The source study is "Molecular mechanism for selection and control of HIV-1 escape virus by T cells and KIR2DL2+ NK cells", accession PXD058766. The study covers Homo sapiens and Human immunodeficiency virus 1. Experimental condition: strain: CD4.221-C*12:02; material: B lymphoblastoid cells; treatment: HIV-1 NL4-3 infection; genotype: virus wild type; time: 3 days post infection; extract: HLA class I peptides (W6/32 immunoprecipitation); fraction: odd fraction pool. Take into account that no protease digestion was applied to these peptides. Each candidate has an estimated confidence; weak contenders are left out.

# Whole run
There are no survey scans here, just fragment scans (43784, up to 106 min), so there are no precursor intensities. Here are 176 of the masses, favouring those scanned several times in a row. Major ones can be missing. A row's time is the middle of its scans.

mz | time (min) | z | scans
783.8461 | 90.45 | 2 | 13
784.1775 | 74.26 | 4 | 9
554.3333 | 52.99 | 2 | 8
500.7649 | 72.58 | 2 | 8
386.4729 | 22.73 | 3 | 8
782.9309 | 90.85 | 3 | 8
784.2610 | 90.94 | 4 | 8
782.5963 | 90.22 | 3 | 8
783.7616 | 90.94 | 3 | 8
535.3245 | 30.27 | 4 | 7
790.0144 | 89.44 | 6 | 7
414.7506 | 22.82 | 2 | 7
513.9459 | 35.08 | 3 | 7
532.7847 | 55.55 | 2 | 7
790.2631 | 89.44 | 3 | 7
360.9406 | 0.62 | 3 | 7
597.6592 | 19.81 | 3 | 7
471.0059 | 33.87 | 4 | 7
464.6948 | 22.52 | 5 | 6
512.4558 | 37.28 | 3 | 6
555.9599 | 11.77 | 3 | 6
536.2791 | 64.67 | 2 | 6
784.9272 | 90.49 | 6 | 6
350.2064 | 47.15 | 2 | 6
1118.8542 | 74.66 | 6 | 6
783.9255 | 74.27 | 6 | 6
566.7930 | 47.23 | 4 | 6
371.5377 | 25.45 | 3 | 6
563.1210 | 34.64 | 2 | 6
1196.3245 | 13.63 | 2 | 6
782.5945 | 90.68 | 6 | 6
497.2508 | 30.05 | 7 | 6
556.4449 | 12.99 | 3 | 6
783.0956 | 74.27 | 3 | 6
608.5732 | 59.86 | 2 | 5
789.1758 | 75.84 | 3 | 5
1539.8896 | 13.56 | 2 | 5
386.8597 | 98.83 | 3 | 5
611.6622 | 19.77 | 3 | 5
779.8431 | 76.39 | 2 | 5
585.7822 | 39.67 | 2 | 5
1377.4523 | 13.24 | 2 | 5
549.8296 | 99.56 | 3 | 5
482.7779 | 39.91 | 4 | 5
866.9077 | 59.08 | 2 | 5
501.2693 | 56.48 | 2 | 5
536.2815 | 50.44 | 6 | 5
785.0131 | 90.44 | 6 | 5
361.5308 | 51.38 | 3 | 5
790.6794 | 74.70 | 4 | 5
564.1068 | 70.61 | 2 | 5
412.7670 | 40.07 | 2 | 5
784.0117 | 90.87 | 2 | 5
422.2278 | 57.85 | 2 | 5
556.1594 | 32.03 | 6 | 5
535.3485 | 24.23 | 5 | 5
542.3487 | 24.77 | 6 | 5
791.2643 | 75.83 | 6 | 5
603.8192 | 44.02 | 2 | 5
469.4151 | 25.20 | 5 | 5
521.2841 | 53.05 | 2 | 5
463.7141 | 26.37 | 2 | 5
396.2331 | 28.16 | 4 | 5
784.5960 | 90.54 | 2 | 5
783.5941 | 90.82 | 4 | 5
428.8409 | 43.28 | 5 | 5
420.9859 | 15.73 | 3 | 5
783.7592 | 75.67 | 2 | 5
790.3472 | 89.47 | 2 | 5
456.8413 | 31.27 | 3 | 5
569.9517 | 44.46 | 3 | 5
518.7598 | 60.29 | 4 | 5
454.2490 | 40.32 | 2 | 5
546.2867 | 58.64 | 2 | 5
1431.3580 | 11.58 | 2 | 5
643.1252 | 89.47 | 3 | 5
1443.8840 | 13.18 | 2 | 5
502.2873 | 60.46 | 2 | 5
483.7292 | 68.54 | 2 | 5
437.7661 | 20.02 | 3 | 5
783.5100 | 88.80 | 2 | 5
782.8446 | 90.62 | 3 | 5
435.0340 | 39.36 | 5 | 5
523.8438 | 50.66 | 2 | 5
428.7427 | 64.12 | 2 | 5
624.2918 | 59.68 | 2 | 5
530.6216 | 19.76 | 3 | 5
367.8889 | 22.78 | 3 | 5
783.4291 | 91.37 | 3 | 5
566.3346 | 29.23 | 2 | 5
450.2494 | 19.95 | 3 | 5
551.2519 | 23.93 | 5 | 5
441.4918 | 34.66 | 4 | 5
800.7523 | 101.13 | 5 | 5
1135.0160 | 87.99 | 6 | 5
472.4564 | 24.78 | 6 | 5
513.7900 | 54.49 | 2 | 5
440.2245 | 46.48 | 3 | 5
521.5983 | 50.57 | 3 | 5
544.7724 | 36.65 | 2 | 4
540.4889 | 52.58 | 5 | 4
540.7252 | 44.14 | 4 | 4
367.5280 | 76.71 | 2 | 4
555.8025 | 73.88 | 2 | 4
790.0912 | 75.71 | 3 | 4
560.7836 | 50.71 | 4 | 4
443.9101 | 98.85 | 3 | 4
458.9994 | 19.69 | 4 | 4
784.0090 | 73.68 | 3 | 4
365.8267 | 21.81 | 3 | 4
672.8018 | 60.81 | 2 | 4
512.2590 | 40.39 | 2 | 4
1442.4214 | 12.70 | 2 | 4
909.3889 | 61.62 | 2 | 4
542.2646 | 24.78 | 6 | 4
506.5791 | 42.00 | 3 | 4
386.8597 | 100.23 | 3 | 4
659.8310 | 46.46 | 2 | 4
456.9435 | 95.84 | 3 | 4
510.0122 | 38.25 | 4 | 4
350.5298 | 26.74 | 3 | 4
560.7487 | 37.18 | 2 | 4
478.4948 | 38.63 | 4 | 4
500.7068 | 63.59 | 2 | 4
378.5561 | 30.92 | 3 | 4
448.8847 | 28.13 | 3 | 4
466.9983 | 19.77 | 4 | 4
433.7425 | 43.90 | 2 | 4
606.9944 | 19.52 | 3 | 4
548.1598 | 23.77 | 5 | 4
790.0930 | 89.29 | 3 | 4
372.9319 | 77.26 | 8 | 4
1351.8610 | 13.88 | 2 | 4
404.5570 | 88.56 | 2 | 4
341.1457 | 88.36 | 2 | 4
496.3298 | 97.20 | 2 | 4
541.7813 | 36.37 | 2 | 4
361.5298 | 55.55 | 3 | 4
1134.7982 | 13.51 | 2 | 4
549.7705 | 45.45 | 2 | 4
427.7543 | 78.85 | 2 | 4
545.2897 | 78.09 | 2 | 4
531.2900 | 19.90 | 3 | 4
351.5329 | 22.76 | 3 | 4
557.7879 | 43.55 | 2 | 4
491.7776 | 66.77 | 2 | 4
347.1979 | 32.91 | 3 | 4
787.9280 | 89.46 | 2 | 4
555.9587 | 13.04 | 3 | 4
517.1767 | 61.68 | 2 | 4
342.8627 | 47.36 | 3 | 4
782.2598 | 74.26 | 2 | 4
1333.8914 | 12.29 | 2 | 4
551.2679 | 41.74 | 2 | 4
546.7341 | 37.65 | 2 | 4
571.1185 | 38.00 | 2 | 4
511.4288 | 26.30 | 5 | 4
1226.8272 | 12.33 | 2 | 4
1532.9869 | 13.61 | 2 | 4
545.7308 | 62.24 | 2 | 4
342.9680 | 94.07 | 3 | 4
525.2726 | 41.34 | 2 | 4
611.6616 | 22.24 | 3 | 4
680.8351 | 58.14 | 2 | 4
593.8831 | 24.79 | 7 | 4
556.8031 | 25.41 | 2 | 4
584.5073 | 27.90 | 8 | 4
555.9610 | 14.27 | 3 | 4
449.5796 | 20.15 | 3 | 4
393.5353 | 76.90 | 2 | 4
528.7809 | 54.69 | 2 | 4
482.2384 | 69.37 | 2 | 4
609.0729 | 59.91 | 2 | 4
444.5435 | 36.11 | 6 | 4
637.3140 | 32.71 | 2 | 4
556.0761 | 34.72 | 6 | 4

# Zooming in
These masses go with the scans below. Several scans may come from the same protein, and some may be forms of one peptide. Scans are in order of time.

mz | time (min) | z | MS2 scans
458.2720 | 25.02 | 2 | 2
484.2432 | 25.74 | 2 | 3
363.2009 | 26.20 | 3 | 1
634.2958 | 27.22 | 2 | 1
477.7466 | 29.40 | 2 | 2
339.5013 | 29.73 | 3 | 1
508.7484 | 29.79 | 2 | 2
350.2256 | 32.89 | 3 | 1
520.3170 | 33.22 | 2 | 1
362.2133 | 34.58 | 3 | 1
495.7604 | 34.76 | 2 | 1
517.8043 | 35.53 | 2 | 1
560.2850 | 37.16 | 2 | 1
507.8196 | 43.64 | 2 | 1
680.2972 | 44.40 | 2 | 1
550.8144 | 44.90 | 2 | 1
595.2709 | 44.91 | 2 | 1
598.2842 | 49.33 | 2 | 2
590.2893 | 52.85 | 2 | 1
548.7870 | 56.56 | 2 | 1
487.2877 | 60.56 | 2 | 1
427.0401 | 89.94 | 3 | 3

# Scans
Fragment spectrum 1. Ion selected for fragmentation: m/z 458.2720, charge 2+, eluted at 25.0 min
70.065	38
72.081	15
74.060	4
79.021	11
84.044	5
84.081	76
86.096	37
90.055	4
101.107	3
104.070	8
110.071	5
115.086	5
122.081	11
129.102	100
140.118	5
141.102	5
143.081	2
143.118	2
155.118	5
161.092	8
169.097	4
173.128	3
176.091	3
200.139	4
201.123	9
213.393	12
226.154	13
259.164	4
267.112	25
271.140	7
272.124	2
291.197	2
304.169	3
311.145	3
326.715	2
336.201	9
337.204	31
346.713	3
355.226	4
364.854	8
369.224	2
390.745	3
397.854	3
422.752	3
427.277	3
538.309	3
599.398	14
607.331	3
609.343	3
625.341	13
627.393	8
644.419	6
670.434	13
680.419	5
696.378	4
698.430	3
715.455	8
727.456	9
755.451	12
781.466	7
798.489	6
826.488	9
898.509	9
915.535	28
Identified fragments:
90.055 y1+
161.092 y2+
427.277 b4+
627.393 b6+
755.451 b7+
826.488 b8+
143.081 y2-H2O+
271.140 y3-H2O+
272.124 y3-NH3+
369.224 b7-H2O++
599.398 a6+
727.456 a7+
798.489 a8+
915.535 p+
84.044 Q-NH3 immonium
84.081 K-NH3 immonium
86.096 L/I immonium
101.107 K immonium
Match: RAKASIQAA - 0.90
Protein: Deoxynucleotidyltransferase terminal-interacting protein 2 (DNTTIP2, Q5QJE6)

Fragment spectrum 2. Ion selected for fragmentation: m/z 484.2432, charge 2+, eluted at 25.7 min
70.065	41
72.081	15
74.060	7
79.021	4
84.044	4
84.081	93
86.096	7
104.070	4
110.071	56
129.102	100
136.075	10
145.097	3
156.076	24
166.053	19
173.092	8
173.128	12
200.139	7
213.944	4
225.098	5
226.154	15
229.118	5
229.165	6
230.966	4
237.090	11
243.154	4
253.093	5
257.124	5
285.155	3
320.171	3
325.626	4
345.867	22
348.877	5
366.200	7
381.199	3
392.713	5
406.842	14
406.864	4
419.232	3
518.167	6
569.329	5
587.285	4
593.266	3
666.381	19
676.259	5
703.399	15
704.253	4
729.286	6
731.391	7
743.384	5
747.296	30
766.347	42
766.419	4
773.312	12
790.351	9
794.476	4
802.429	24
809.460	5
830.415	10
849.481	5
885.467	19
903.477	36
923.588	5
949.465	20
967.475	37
Identified fragments:
166.053 y1+
237.090 y2+
587.285 y6+
743.384 y7+
830.415 y8+
225.098 b2+
381.199 b3+
731.391 b7+
366.200 b7++
802.429 b8+
173.092 y2-CH4SO+
766.419 y8-CH4SO+
392.713 b8-H2O++
703.399 a7+
967.475 p+
70.065 P immonium
72.081 V immonium
110.071 H immonium
Match: HSRPPGVAM[Oxidation] - 0.99
Protein: Protein lyl-1 (LYL1, P12980)

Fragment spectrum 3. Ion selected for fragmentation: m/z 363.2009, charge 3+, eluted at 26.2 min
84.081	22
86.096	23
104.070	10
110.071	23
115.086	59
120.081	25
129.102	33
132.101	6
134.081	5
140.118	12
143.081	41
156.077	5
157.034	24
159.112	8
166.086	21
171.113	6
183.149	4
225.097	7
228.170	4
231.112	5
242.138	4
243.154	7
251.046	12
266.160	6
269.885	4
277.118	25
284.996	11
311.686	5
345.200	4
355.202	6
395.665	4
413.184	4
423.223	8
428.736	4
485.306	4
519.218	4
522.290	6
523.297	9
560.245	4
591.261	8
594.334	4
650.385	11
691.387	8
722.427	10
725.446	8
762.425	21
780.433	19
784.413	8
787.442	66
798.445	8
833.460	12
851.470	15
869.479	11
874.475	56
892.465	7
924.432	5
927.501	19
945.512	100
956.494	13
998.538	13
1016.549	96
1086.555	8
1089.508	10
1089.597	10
Identified fragments:
166.086 y1+
423.223 y3+
522.290 y4+
650.385 y5+
787.442 y6+
874.475 y7+
945.512 y8+
1016.549 y9+
143.081 b2+
277.118 y2-H2O+
428.736 y7-H2O++
927.501 y8-H2O+
998.538 y9-H2O+
115.086 a2+
225.097 internal SH
228.170 internal KV
266.160 internal HK
485.306 internal KVKE
84.081 K-NH3 immonium
110.071 H immonium
120.081 F immonium
Match: AAASHKVKEF - 0.99
Protein: Serine/threonine-protein phosphatase 2A 65 kDa regulatory subunit A alpha isoform (PPP2R1A, P30153)

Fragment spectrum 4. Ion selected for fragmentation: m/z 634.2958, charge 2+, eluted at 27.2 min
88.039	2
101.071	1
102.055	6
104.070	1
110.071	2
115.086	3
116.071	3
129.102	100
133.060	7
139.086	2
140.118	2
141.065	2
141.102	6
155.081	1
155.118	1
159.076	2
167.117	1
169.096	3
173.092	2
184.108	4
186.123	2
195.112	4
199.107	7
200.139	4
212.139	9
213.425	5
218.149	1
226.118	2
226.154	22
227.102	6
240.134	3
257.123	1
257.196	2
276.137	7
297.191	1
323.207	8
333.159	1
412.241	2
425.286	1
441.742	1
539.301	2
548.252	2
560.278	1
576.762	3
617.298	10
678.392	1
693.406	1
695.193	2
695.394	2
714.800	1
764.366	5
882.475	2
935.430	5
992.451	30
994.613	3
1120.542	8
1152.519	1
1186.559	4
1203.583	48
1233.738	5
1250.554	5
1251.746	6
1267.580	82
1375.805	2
Identified fragments:
116.071 y1+
173.092 y2+
560.278 y6+
617.298 y7+
764.366 y8+
935.430 y10+
992.451 y11+
1120.542 y12+
276.137 b2+
333.159 b3+
548.252 b11++
1152.519 b12+
576.762 b12++
155.081 y2-H2O+
212.139 b2-CH4SO+
1267.580 p+
Match: M[Oxidation]KGGNFGGRSSGP - 0.99
Protein: Heterogeneous nuclear ribonucleoprotein A1 (HNRNPA1, P09651) (or a close relative)

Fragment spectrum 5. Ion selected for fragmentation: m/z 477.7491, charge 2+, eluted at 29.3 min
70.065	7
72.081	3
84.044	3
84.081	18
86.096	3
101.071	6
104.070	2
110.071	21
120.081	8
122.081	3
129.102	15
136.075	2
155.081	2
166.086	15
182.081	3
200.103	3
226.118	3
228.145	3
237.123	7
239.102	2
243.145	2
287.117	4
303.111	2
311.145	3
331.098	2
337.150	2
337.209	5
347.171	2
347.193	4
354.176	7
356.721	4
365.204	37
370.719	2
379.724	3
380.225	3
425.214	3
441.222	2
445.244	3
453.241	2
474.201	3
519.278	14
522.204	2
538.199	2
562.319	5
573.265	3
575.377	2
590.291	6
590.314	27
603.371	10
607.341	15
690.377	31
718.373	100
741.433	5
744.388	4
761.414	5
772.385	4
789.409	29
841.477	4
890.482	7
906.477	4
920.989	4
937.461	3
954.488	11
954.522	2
Identified fragments:
166.086 y1+
237.123 y2+
590.291 y6+
228.145 b2+
365.204 b3+
519.278 b5+
590.314 b6+
718.373 b7+
789.409 b8+
347.171 y3-H2O+
573.265 y6-NH3+
347.193 b3-H2O+
772.385 b8-NH3+
337.209 a3+
562.319 a6+
690.377 a7+
761.414 a8+
954.488 p+
155.081 internal PG
200.103 internal AQ
226.118 internal PGA
354.176 internal PGAQ
425.214 internal PGAQA
70.065 P immonium
84.044 Q-NH3 immonium
101.071 Q immonium
110.071 H immonium
120.081 F immonium
Match: RAHPGAQAF - 0.99
Protein: Zinc finger protein 219 (ZNF219, Q9P2Y4)

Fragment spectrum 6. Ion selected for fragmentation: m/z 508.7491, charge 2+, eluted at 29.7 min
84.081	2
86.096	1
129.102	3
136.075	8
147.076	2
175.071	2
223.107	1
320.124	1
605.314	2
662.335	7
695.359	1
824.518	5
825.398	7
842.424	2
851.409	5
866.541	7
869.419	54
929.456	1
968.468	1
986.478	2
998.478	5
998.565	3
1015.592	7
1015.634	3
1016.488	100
Identified fragments:
842.424 y7+
929.456 y8+
175.071 b2+
851.409 b8+
605.314 y5-NH3+
662.335 y6-NH3+
825.398 y7-NH3+
320.124 b3-H2O+
147.076 a2+
1016.488 p+
136.075 Y immonium
Match: SSYGSGRRF - 0.90
Protein: Heterogeneous nuclear ribonucleoprotein A1 (HNRNPA1, P09651) (or a close relative)

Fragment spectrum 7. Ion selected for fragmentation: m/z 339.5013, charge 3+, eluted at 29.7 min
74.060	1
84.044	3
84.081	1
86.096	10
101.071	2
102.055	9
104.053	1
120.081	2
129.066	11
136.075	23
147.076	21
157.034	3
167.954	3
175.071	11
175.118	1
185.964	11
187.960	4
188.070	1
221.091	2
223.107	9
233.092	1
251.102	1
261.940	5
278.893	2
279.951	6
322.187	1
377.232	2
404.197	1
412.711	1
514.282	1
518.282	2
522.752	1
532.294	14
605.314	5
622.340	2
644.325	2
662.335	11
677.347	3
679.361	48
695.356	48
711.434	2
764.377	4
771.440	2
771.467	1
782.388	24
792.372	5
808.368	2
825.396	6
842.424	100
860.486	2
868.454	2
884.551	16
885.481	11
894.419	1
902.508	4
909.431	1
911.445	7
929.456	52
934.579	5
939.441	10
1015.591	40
Same neutral mass as scan 6, at another charge and at about the same time. Shared peaks include scan 6's b2+, y7+ and y8+.
Identified fragments:
322.187 y2+
622.340 y5+
679.361 y6+
842.424 y7+
929.456 y8+
175.071 b2+
518.282 y4-NH3+
605.314 y5-NH3+
662.335 y6-NH3+
825.396 y7-NH3+
412.711 y7-H2O++
911.445 y8-H2O+
147.076 a2+
221.091 internal YG
223.107 internal SY-CO
233.092 internal SY-H2O
251.102 internal SY
120.081 F immonium
136.075 Y immonium
Match: SSYGSGRRF - 0.99
Protein: Heterogeneous nuclear ribonucleoprotein A1 (HNRNPA1, P09651) (or a close relative)

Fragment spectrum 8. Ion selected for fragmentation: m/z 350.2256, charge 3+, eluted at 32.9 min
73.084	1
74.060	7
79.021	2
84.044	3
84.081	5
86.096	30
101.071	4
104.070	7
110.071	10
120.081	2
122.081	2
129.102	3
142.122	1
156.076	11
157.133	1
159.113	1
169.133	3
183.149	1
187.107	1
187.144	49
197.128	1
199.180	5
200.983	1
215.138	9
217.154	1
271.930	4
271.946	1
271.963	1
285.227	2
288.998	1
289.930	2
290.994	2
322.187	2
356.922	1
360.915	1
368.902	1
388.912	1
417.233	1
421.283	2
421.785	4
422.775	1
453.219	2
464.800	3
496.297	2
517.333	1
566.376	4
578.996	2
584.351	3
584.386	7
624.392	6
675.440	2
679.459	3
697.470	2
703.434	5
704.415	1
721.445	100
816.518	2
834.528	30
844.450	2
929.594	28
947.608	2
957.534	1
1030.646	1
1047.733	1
Identified fragments:
156.076 y1+
496.297 y4+
624.392 y5+
721.445 y6+
834.528 y7+
947.608 y8+
215.138 b2+
322.187 y3-H2O+
704.415 y6-NH3+
197.128 b2-H2O+
74.060 a1+
187.144 a2+
566.376 internal PKRIA
84.081 K-NH3 immonium
86.096 L/I immonium
110.071 H immonium
Match: TIIPKRIAH - 0.98
Protein: RNA exonuclease 1 homolog (REXO1, Q8N1G1)

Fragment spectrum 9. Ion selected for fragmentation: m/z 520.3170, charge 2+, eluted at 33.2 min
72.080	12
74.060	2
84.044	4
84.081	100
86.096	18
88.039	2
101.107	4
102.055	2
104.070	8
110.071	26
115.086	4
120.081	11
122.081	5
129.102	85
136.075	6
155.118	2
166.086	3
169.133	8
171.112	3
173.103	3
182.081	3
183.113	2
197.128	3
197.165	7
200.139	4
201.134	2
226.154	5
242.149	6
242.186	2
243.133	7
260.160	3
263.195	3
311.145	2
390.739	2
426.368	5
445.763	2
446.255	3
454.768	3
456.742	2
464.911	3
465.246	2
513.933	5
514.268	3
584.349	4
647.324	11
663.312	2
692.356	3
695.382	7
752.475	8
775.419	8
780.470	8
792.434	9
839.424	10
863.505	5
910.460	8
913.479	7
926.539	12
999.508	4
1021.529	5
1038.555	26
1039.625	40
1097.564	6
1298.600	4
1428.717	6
Identified fragments:
260.160 y2+
171.112 b2+
584.349 b5+
780.470 b7+
390.739 b7++
454.768 b8++
242.149 y2-H2O+
243.133 y2-NH3+
445.763 b8-H2O++
446.255 b8-NH3++
752.475 a7+
1039.625 p+
72.080 V immonium
84.044 E-H2O immonium
84.081 K-NH3 immonium
86.096 L/I immonium
101.107 K immonium
102.055 E immonium
Match: VAREKPVQL - 0.90
Protein: WD repeat-containing protein 89 (WDR89, Q96FK6)

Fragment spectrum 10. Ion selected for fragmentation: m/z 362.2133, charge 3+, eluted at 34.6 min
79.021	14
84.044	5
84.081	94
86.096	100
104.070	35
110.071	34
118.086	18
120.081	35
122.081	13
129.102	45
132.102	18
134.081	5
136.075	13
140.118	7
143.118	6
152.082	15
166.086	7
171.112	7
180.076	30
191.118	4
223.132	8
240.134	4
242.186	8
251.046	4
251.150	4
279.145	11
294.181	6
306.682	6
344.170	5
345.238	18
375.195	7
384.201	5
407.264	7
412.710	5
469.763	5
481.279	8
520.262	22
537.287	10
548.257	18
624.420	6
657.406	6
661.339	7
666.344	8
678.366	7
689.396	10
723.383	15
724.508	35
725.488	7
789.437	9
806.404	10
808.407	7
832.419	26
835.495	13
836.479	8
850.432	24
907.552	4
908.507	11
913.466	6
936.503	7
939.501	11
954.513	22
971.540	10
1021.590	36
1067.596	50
Identified fragments:
132.102 y1+
407.264 y3+
657.406 y5+
678.366 b6+
939.501 y8-NH3+
240.134 b2-NH3+
120.081 b2-H2O++
548.257 b5-NH3+
661.339 b6-NH3+
789.437 b7-NH3+
936.503 b8-NH3+
84.044 Q-NH3 immonium
84.081 K-NH3 immonium
86.096 L/I immonium
110.071 H immonium
Match: KQNGHIKFL - 0.75
Protein: Signal peptidase complex catalytic subunit SEC11A (SEC11A, P67812) (or a close relative), if the peptide is right

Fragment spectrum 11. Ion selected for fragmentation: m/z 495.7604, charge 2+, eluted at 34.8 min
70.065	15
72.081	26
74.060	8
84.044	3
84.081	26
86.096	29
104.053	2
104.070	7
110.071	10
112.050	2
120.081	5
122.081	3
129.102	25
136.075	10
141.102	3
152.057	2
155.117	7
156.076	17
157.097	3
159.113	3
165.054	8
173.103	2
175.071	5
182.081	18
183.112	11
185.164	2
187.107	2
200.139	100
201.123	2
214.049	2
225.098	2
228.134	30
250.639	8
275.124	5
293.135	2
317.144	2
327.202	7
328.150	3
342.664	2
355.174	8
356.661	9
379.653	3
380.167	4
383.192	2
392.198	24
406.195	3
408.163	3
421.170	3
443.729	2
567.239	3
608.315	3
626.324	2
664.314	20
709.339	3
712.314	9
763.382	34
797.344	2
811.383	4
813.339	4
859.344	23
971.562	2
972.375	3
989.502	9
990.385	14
Identified fragments:
156.076 y1+
293.135 y2+
380.167 y3+
664.314 y6+
763.382 y7+
228.134 b2+
327.202 b3+
275.124 y2-H2O+
200.139 a2+
129.102 internal VG-CO
157.097 internal VG
183.112 internal IS-H2O
201.123 internal IS
225.098 internal SH
72.081 V immonium
86.096 L/I immonium
110.071 H immonium
Match: NIVGNISHH - 0.99
Protein: Dedicator of cytokinesis protein 7 (DOCK7, Q96N67)

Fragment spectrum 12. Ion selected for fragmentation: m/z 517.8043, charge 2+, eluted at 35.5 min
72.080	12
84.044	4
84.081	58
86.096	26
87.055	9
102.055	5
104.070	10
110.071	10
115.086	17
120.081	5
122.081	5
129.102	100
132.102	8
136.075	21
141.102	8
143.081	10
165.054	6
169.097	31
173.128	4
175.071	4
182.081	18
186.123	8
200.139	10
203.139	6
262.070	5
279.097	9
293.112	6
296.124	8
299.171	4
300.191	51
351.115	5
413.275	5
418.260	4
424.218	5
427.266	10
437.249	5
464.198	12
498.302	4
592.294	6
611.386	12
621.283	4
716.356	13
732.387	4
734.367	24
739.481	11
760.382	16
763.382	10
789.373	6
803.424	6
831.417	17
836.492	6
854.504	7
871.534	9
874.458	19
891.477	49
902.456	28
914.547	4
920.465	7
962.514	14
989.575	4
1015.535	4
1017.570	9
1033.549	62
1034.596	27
Identified fragments:
182.081 y1+
296.124 y2+
424.218 y3+
200.139 b2+
427.266 b4+
498.302 b5+
611.386 b6+
739.481 b7+
279.097 y2-NH3+
836.492 b8-NH3+
418.260 b8-H2O++
1034.596 p+
84.081 K-NH3 immonium
86.096 L/I immonium
87.055 N immonium
136.075 Y immonium
Match: KANLALKNY - 0.90; alternatively LERVIKNY - 0.05
Protein: Tetratricopeptide repeat protein 12 (TTC12, Q9H892)

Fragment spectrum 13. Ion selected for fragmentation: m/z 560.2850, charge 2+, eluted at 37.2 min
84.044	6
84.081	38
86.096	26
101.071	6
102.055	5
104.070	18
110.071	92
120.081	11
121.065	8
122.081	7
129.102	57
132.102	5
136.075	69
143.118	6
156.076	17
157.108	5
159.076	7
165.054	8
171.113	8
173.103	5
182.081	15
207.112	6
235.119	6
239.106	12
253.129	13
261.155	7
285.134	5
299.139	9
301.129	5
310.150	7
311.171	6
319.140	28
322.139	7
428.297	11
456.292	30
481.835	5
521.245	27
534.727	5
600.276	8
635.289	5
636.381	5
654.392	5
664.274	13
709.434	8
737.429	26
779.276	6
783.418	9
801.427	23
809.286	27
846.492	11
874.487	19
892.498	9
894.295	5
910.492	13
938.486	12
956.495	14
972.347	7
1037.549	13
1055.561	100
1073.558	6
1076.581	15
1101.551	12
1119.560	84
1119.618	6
Identified fragments:
182.081 y1+
319.140 y2+
664.274 y5+
456.292 b4+
654.392 b6+
801.427 b7+
938.486 b8+
301.129 y2-H2O+
600.276 y5-CH4SO+
636.381 b6-H2O+
737.429 b7-CH4SO+
783.418 b7-H2O+
874.487 b8-CH4SO+
428.297 a4+
910.492 a8+
1119.560 p+
86.096 L/I immonium
110.071 H immonium
136.075 Y immonium
Match: RSIVPTM[Oxidation]HY - 0.99
Protein: Carnitine O-palmitoyltransferase 2, mitochondrial (CPT2, P23786)

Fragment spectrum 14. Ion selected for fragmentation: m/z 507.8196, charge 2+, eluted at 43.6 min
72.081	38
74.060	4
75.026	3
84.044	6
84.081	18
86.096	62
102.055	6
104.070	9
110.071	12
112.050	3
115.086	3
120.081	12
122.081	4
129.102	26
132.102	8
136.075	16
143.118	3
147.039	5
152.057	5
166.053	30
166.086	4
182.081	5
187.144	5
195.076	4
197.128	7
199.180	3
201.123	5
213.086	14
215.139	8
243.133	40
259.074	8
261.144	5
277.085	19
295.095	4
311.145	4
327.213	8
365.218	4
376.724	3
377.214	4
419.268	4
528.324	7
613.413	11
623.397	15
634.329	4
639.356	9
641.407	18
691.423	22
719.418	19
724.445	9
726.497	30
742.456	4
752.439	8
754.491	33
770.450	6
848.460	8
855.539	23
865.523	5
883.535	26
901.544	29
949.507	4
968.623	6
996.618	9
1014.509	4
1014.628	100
Identified fragments:
132.102 y1+
261.144 y2+
528.324 b5+
641.407 b6+
754.491 b7+
883.535 b8+
243.133 y2-H2O+
623.397 b6-H2O+
865.523 b8-H2O+
613.413 a6+
726.497 a7+
855.539 a8+
1014.628 p+
72.081 V immonium
84.044 E-H2O immonium
84.081 K-NH3 immonium
86.096 L/I immonium
102.055 E immonium
Match: VSRGKILEL - 0.85
Protein: Splicing factor 3B subunit 3 (SF3B3, Q15393)

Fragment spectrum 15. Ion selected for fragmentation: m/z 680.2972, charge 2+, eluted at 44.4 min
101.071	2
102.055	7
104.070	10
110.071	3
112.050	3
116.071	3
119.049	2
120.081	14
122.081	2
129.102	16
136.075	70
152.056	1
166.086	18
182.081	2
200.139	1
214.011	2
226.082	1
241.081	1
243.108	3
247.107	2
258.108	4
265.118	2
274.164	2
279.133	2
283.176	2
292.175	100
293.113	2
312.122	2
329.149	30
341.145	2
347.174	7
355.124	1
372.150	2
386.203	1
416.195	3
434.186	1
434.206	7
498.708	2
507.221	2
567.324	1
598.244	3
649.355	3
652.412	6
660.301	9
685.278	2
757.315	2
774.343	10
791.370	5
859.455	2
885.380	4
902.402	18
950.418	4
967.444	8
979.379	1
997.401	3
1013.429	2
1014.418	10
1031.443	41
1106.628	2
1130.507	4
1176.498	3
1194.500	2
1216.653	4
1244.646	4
Identified fragments:
166.086 y1+
329.149 y2+
200.139 b2+
347.174 b3+
434.206 b4+
660.301 b6+
774.343 b7+
902.402 b8+
1031.443 b9+
1194.500 b10+
283.176 b3-CH4SO+
416.195 b4-H2O+
757.315 b7-NH3+
885.380 b8-NH3+
967.444 b9-CH4SO+
1014.418 b9-NH3+
507.221 b9-H2O++
1130.507 b10-CH4SO+
1176.498 b10-H2O+
243.108 internal NQ
258.108 internal QE
265.118 internal EY-CO
293.113 internal EY
341.145 internal PEN
372.150 internal ENQ
598.244 internal PENQE
101.071 Q immonium
102.055 E immonium
120.081 F immonium
136.075 Y immonium
Match: KAM[Oxidation]SPENQEYF - 0.99
Protein: Rho-related BTB domain-containing protein 2 (RHOBTB2, Q9BYZ6)

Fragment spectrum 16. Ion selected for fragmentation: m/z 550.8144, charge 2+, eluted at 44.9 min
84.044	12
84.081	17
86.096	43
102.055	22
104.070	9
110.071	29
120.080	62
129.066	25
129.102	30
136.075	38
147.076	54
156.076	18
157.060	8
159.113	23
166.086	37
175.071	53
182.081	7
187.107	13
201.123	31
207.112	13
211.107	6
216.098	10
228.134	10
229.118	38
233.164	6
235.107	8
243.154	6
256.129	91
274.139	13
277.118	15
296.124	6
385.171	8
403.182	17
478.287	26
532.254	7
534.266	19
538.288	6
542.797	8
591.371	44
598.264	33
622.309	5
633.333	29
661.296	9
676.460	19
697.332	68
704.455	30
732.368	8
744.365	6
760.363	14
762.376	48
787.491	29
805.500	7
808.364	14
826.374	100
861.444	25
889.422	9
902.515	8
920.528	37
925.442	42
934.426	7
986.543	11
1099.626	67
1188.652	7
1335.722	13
Identified fragments:
182.081 y1+
296.124 y2+
478.287 b4+
591.371 b5+
704.455 b6+
805.500 b7+
787.491 b7-H2O+
902.515 b8-NH3+
676.460 a6+
86.096 L/I immonium
110.071 H immonium
136.075 Y immonium
Match: RAIHLITNY - 0.99
Protein: Interleukin-1 receptor-associated kinase 3 (IRAK3, Q9Y616)
Looks chimeric with: SSVEVRM[Oxidation]EF [z=2] - y1+ 166.086, b2+ 175.071, b3+ 274.139, b4+ 403.182, y4+ 598.264, y5+ 697.332, y6+ 826.374, y7+ 925.442, b8+ 934.426

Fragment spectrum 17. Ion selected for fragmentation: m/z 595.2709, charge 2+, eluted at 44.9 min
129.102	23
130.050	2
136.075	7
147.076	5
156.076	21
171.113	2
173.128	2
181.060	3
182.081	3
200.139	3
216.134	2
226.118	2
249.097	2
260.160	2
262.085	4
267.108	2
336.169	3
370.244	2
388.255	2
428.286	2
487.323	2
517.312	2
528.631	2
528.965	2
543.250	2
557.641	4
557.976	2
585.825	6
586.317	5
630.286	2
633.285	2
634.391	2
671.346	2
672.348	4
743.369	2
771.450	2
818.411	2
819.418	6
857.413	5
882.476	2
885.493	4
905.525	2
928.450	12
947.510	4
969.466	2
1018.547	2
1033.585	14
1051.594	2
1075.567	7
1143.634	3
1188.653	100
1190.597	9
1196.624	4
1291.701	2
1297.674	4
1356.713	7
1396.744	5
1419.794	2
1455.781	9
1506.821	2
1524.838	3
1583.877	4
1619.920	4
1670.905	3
Identified fragments:
182.081 y1+
630.286 y4+
743.369 y5+
857.413 y6+
928.450 y7+
262.085 b2+
136.075 Y immonium
Match: NM[Oxidation]ANIREYY - 0.90
Protein: U3 small nucleolar RNA-associated protein 6 homolog (UTP6, Q9NYH9)

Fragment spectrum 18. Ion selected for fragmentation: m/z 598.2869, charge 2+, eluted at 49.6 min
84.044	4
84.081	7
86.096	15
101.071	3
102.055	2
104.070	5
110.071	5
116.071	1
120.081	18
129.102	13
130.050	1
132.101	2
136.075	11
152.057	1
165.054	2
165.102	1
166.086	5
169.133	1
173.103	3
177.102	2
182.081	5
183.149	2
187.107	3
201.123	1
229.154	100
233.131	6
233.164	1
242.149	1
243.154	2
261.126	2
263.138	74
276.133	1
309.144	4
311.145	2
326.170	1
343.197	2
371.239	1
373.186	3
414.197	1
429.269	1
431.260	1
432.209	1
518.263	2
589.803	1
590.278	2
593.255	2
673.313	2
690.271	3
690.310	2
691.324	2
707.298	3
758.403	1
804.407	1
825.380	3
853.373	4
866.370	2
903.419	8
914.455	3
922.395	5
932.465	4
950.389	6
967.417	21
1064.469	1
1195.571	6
Identified fragments:
132.101 y1+
229.154 y2+
343.197 y3+
261.126 b2+
518.263 b4+
690.310 b6+
853.373 b7+
967.417 b8+
1064.469 b9+
326.170 y3-NH3+
903.419 b8-CH4SO+
950.389 b8-NH3+
233.131 a2+
825.380 a7+
1195.571 p+
84.044 E-H2O immonium
84.081 K-NH3 immonium
86.096 L/I immonium
102.055 E immonium
136.075 Y immonium
Match: M[Oxidation]IKEGDYNPL - 0.99
Protein: L-selectin (SELL, P14151)

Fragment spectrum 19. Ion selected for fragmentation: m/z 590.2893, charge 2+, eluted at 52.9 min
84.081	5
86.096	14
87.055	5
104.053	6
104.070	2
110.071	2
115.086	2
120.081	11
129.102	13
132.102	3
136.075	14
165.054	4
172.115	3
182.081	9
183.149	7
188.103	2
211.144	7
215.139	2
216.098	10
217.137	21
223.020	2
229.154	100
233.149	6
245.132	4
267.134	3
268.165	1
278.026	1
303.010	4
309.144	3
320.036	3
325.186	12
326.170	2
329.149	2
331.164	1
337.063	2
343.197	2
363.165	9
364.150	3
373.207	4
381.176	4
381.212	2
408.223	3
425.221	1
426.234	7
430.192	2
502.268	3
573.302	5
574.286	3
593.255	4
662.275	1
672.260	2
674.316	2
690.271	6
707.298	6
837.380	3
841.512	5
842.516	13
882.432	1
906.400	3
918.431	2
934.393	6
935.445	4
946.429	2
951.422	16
Compared with scan 18, this peptide measures about 16.00 Da lighter. Recurring here: scan 18's y1+, y2+ and y3+. Shifted by that mass: scan 18's b2+ to 245.132, b4+ to 502.268, b6+ to 674.316, b7+ to 837.380, b8+ to 951.422.
Identified fragments:
132.102 y1+
229.154 y2+
343.197 y3+
935.445 y8+
245.132 b2+
502.268 b4+
674.316 b6+
837.380 b7+
951.422 b8+
211.144 y2-H2O+
325.186 y3-H2O+
326.170 y3-NH3+
329.149 b6-NH3++
934.393 b8-NH3+
217.137 a2+
430.192 internal KEGD
84.081 K-NH3 immonium
86.096 L/I immonium
87.055 N immonium
104.053 M immonium
136.075 Y immonium
Match: MIKEGDYNPL - 0.99
Protein: L-selectin (SELL, P14151)

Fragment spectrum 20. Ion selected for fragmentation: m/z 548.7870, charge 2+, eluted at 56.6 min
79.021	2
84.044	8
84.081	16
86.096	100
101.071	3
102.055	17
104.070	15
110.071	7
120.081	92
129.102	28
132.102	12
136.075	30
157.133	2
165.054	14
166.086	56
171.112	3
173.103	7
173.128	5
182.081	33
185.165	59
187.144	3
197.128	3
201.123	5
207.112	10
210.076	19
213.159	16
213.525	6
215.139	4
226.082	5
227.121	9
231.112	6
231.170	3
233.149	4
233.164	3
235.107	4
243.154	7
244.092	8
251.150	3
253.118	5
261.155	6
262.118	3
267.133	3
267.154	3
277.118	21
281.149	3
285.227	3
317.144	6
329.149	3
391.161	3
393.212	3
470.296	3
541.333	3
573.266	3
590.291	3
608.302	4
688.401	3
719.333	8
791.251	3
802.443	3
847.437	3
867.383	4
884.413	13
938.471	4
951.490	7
Identified fragments:
166.086 y1+
884.413 y7+
213.159 b2+
470.296 b4+
541.333 b5+
688.401 b6+
802.443 b7+
277.118 y2-H2O+
391.161 y3-H2O+
867.383 y7-NH3+
393.212 b7-NH3++
185.165 a2+
226.082 internal NE-H2O
244.092 internal NE
262.118 internal FN
84.044 E-H2O immonium
84.081 K-NH3 immonium
86.096 L/I immonium
102.055 E immonium
120.081 F immonium
Match: LVKEAFNEF - 0.99
Protein: Phosphorylase b kinase regulatory subunit beta (PHKB, Q93100)

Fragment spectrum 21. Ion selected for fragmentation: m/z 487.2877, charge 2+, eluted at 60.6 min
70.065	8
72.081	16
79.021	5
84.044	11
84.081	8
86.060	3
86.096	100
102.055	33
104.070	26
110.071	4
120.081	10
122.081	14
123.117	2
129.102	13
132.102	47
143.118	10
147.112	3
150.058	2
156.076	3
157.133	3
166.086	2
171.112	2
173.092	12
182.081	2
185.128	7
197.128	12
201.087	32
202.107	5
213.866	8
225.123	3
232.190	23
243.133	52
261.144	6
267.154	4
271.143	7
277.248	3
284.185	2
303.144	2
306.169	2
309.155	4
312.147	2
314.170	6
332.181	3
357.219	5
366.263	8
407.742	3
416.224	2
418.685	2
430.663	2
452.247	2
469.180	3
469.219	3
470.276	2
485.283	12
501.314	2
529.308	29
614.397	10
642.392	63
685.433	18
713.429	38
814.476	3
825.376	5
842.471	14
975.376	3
Identified fragments:
132.102 y1+
261.144 y2+
332.181 y3+
529.308 b5+
642.392 b6+
713.429 b7+
357.219 b7++
842.471 b8+
243.133 y2-H2O+
314.170 y3-H2O+
501.314 a5+
614.397 a6+
685.433 a7+
814.476 a8+
157.133 internal LA-CO
173.092 internal AE-CO
185.128 internal LA
201.087 internal AE
84.044 E-H2O immonium
86.096 L/I immonium
102.055 E immonium
Match: ASRLTLAEL - 0.40; alternatively RASTLLAEL - 0.40

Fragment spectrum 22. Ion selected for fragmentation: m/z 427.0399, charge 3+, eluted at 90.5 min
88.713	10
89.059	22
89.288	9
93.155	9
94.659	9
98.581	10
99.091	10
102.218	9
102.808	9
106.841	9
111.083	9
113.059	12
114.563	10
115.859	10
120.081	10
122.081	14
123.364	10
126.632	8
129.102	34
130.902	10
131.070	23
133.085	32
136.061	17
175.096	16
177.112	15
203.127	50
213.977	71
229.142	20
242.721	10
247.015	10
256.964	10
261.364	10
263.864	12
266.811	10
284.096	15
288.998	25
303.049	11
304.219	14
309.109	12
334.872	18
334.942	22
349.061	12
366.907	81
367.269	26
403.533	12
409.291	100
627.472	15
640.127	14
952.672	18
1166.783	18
Identified fragments: no ion series assigned
Match: unknown

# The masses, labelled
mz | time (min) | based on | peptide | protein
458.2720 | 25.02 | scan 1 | RAKASIQAA | DNTTIP2
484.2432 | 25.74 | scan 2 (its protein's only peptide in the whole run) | HSRPPGVAM[Oxidation] | LYL1 (rests on one peptide)
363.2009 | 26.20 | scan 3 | AAASHKVKEF | PPP2R1A
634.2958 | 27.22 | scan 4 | M[Oxidation]KGGNFGGRSSGP | HNRNPA1 (or a close relative)
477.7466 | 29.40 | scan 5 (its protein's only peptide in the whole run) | RAHPGAQAF | ZNF219 (rests on one peptide)
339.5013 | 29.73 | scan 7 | SSYGSGRRF | HNRNPA1 (or a close relative)
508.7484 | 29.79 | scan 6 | SSYGSGRRF | HNRNPA1 (or a close relative)
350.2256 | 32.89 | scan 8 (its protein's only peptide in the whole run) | TIIPKRIAH | REXO1 (rests on one peptide)
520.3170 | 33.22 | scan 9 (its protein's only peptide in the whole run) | VAREKPVQL | WDR89 (rests on one peptide)
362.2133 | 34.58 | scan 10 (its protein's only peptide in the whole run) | KQNGHIKFL (uncertain) | SEC11A (or a close relative), if the peptide is right (rests on one peptide)
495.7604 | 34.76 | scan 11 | NIVGNISHH | DOCK7
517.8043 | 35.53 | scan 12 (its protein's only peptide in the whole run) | KANLALKNY | TTC12 (rests on one peptide)
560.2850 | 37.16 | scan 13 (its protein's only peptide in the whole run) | RSIVPTM[Oxidation]HY | CPT2 (rests on one peptide)
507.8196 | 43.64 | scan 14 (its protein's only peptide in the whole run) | VSRGKILEL | SF3B3 (rests on one peptide)
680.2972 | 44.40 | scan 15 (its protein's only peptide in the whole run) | KAM[Oxidation]SPENQEYF | RHOBTB2 (rests on one peptide)
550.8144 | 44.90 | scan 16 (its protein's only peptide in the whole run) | RAIHLITNY | IRAK3 (rests on one peptide)
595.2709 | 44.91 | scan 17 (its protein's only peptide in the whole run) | NM[Oxidation]ANIREYY | UTP6 (rests on one peptide)
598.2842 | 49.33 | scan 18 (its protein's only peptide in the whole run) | M[Oxidation]IKEGDYNPL | SELL (rests on one peptide)
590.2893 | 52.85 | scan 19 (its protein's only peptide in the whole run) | MIKEGDYNPL | SELL (rests on one peptide)
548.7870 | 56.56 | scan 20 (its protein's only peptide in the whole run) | LVKEAFNEF | PHKB (rests on one peptide)
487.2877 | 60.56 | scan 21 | ASRLTLAEL (only a guess) | -
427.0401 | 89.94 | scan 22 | no label | -

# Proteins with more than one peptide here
- Scans 4, 6 and 7: 2 peptides of Heterogeneous nuclear ribonucleoprotein A1 (HNRNPA1, P09651). These scans cover residues 328-340 and 364-372 of its 372 residues. Each could also come from a close relative.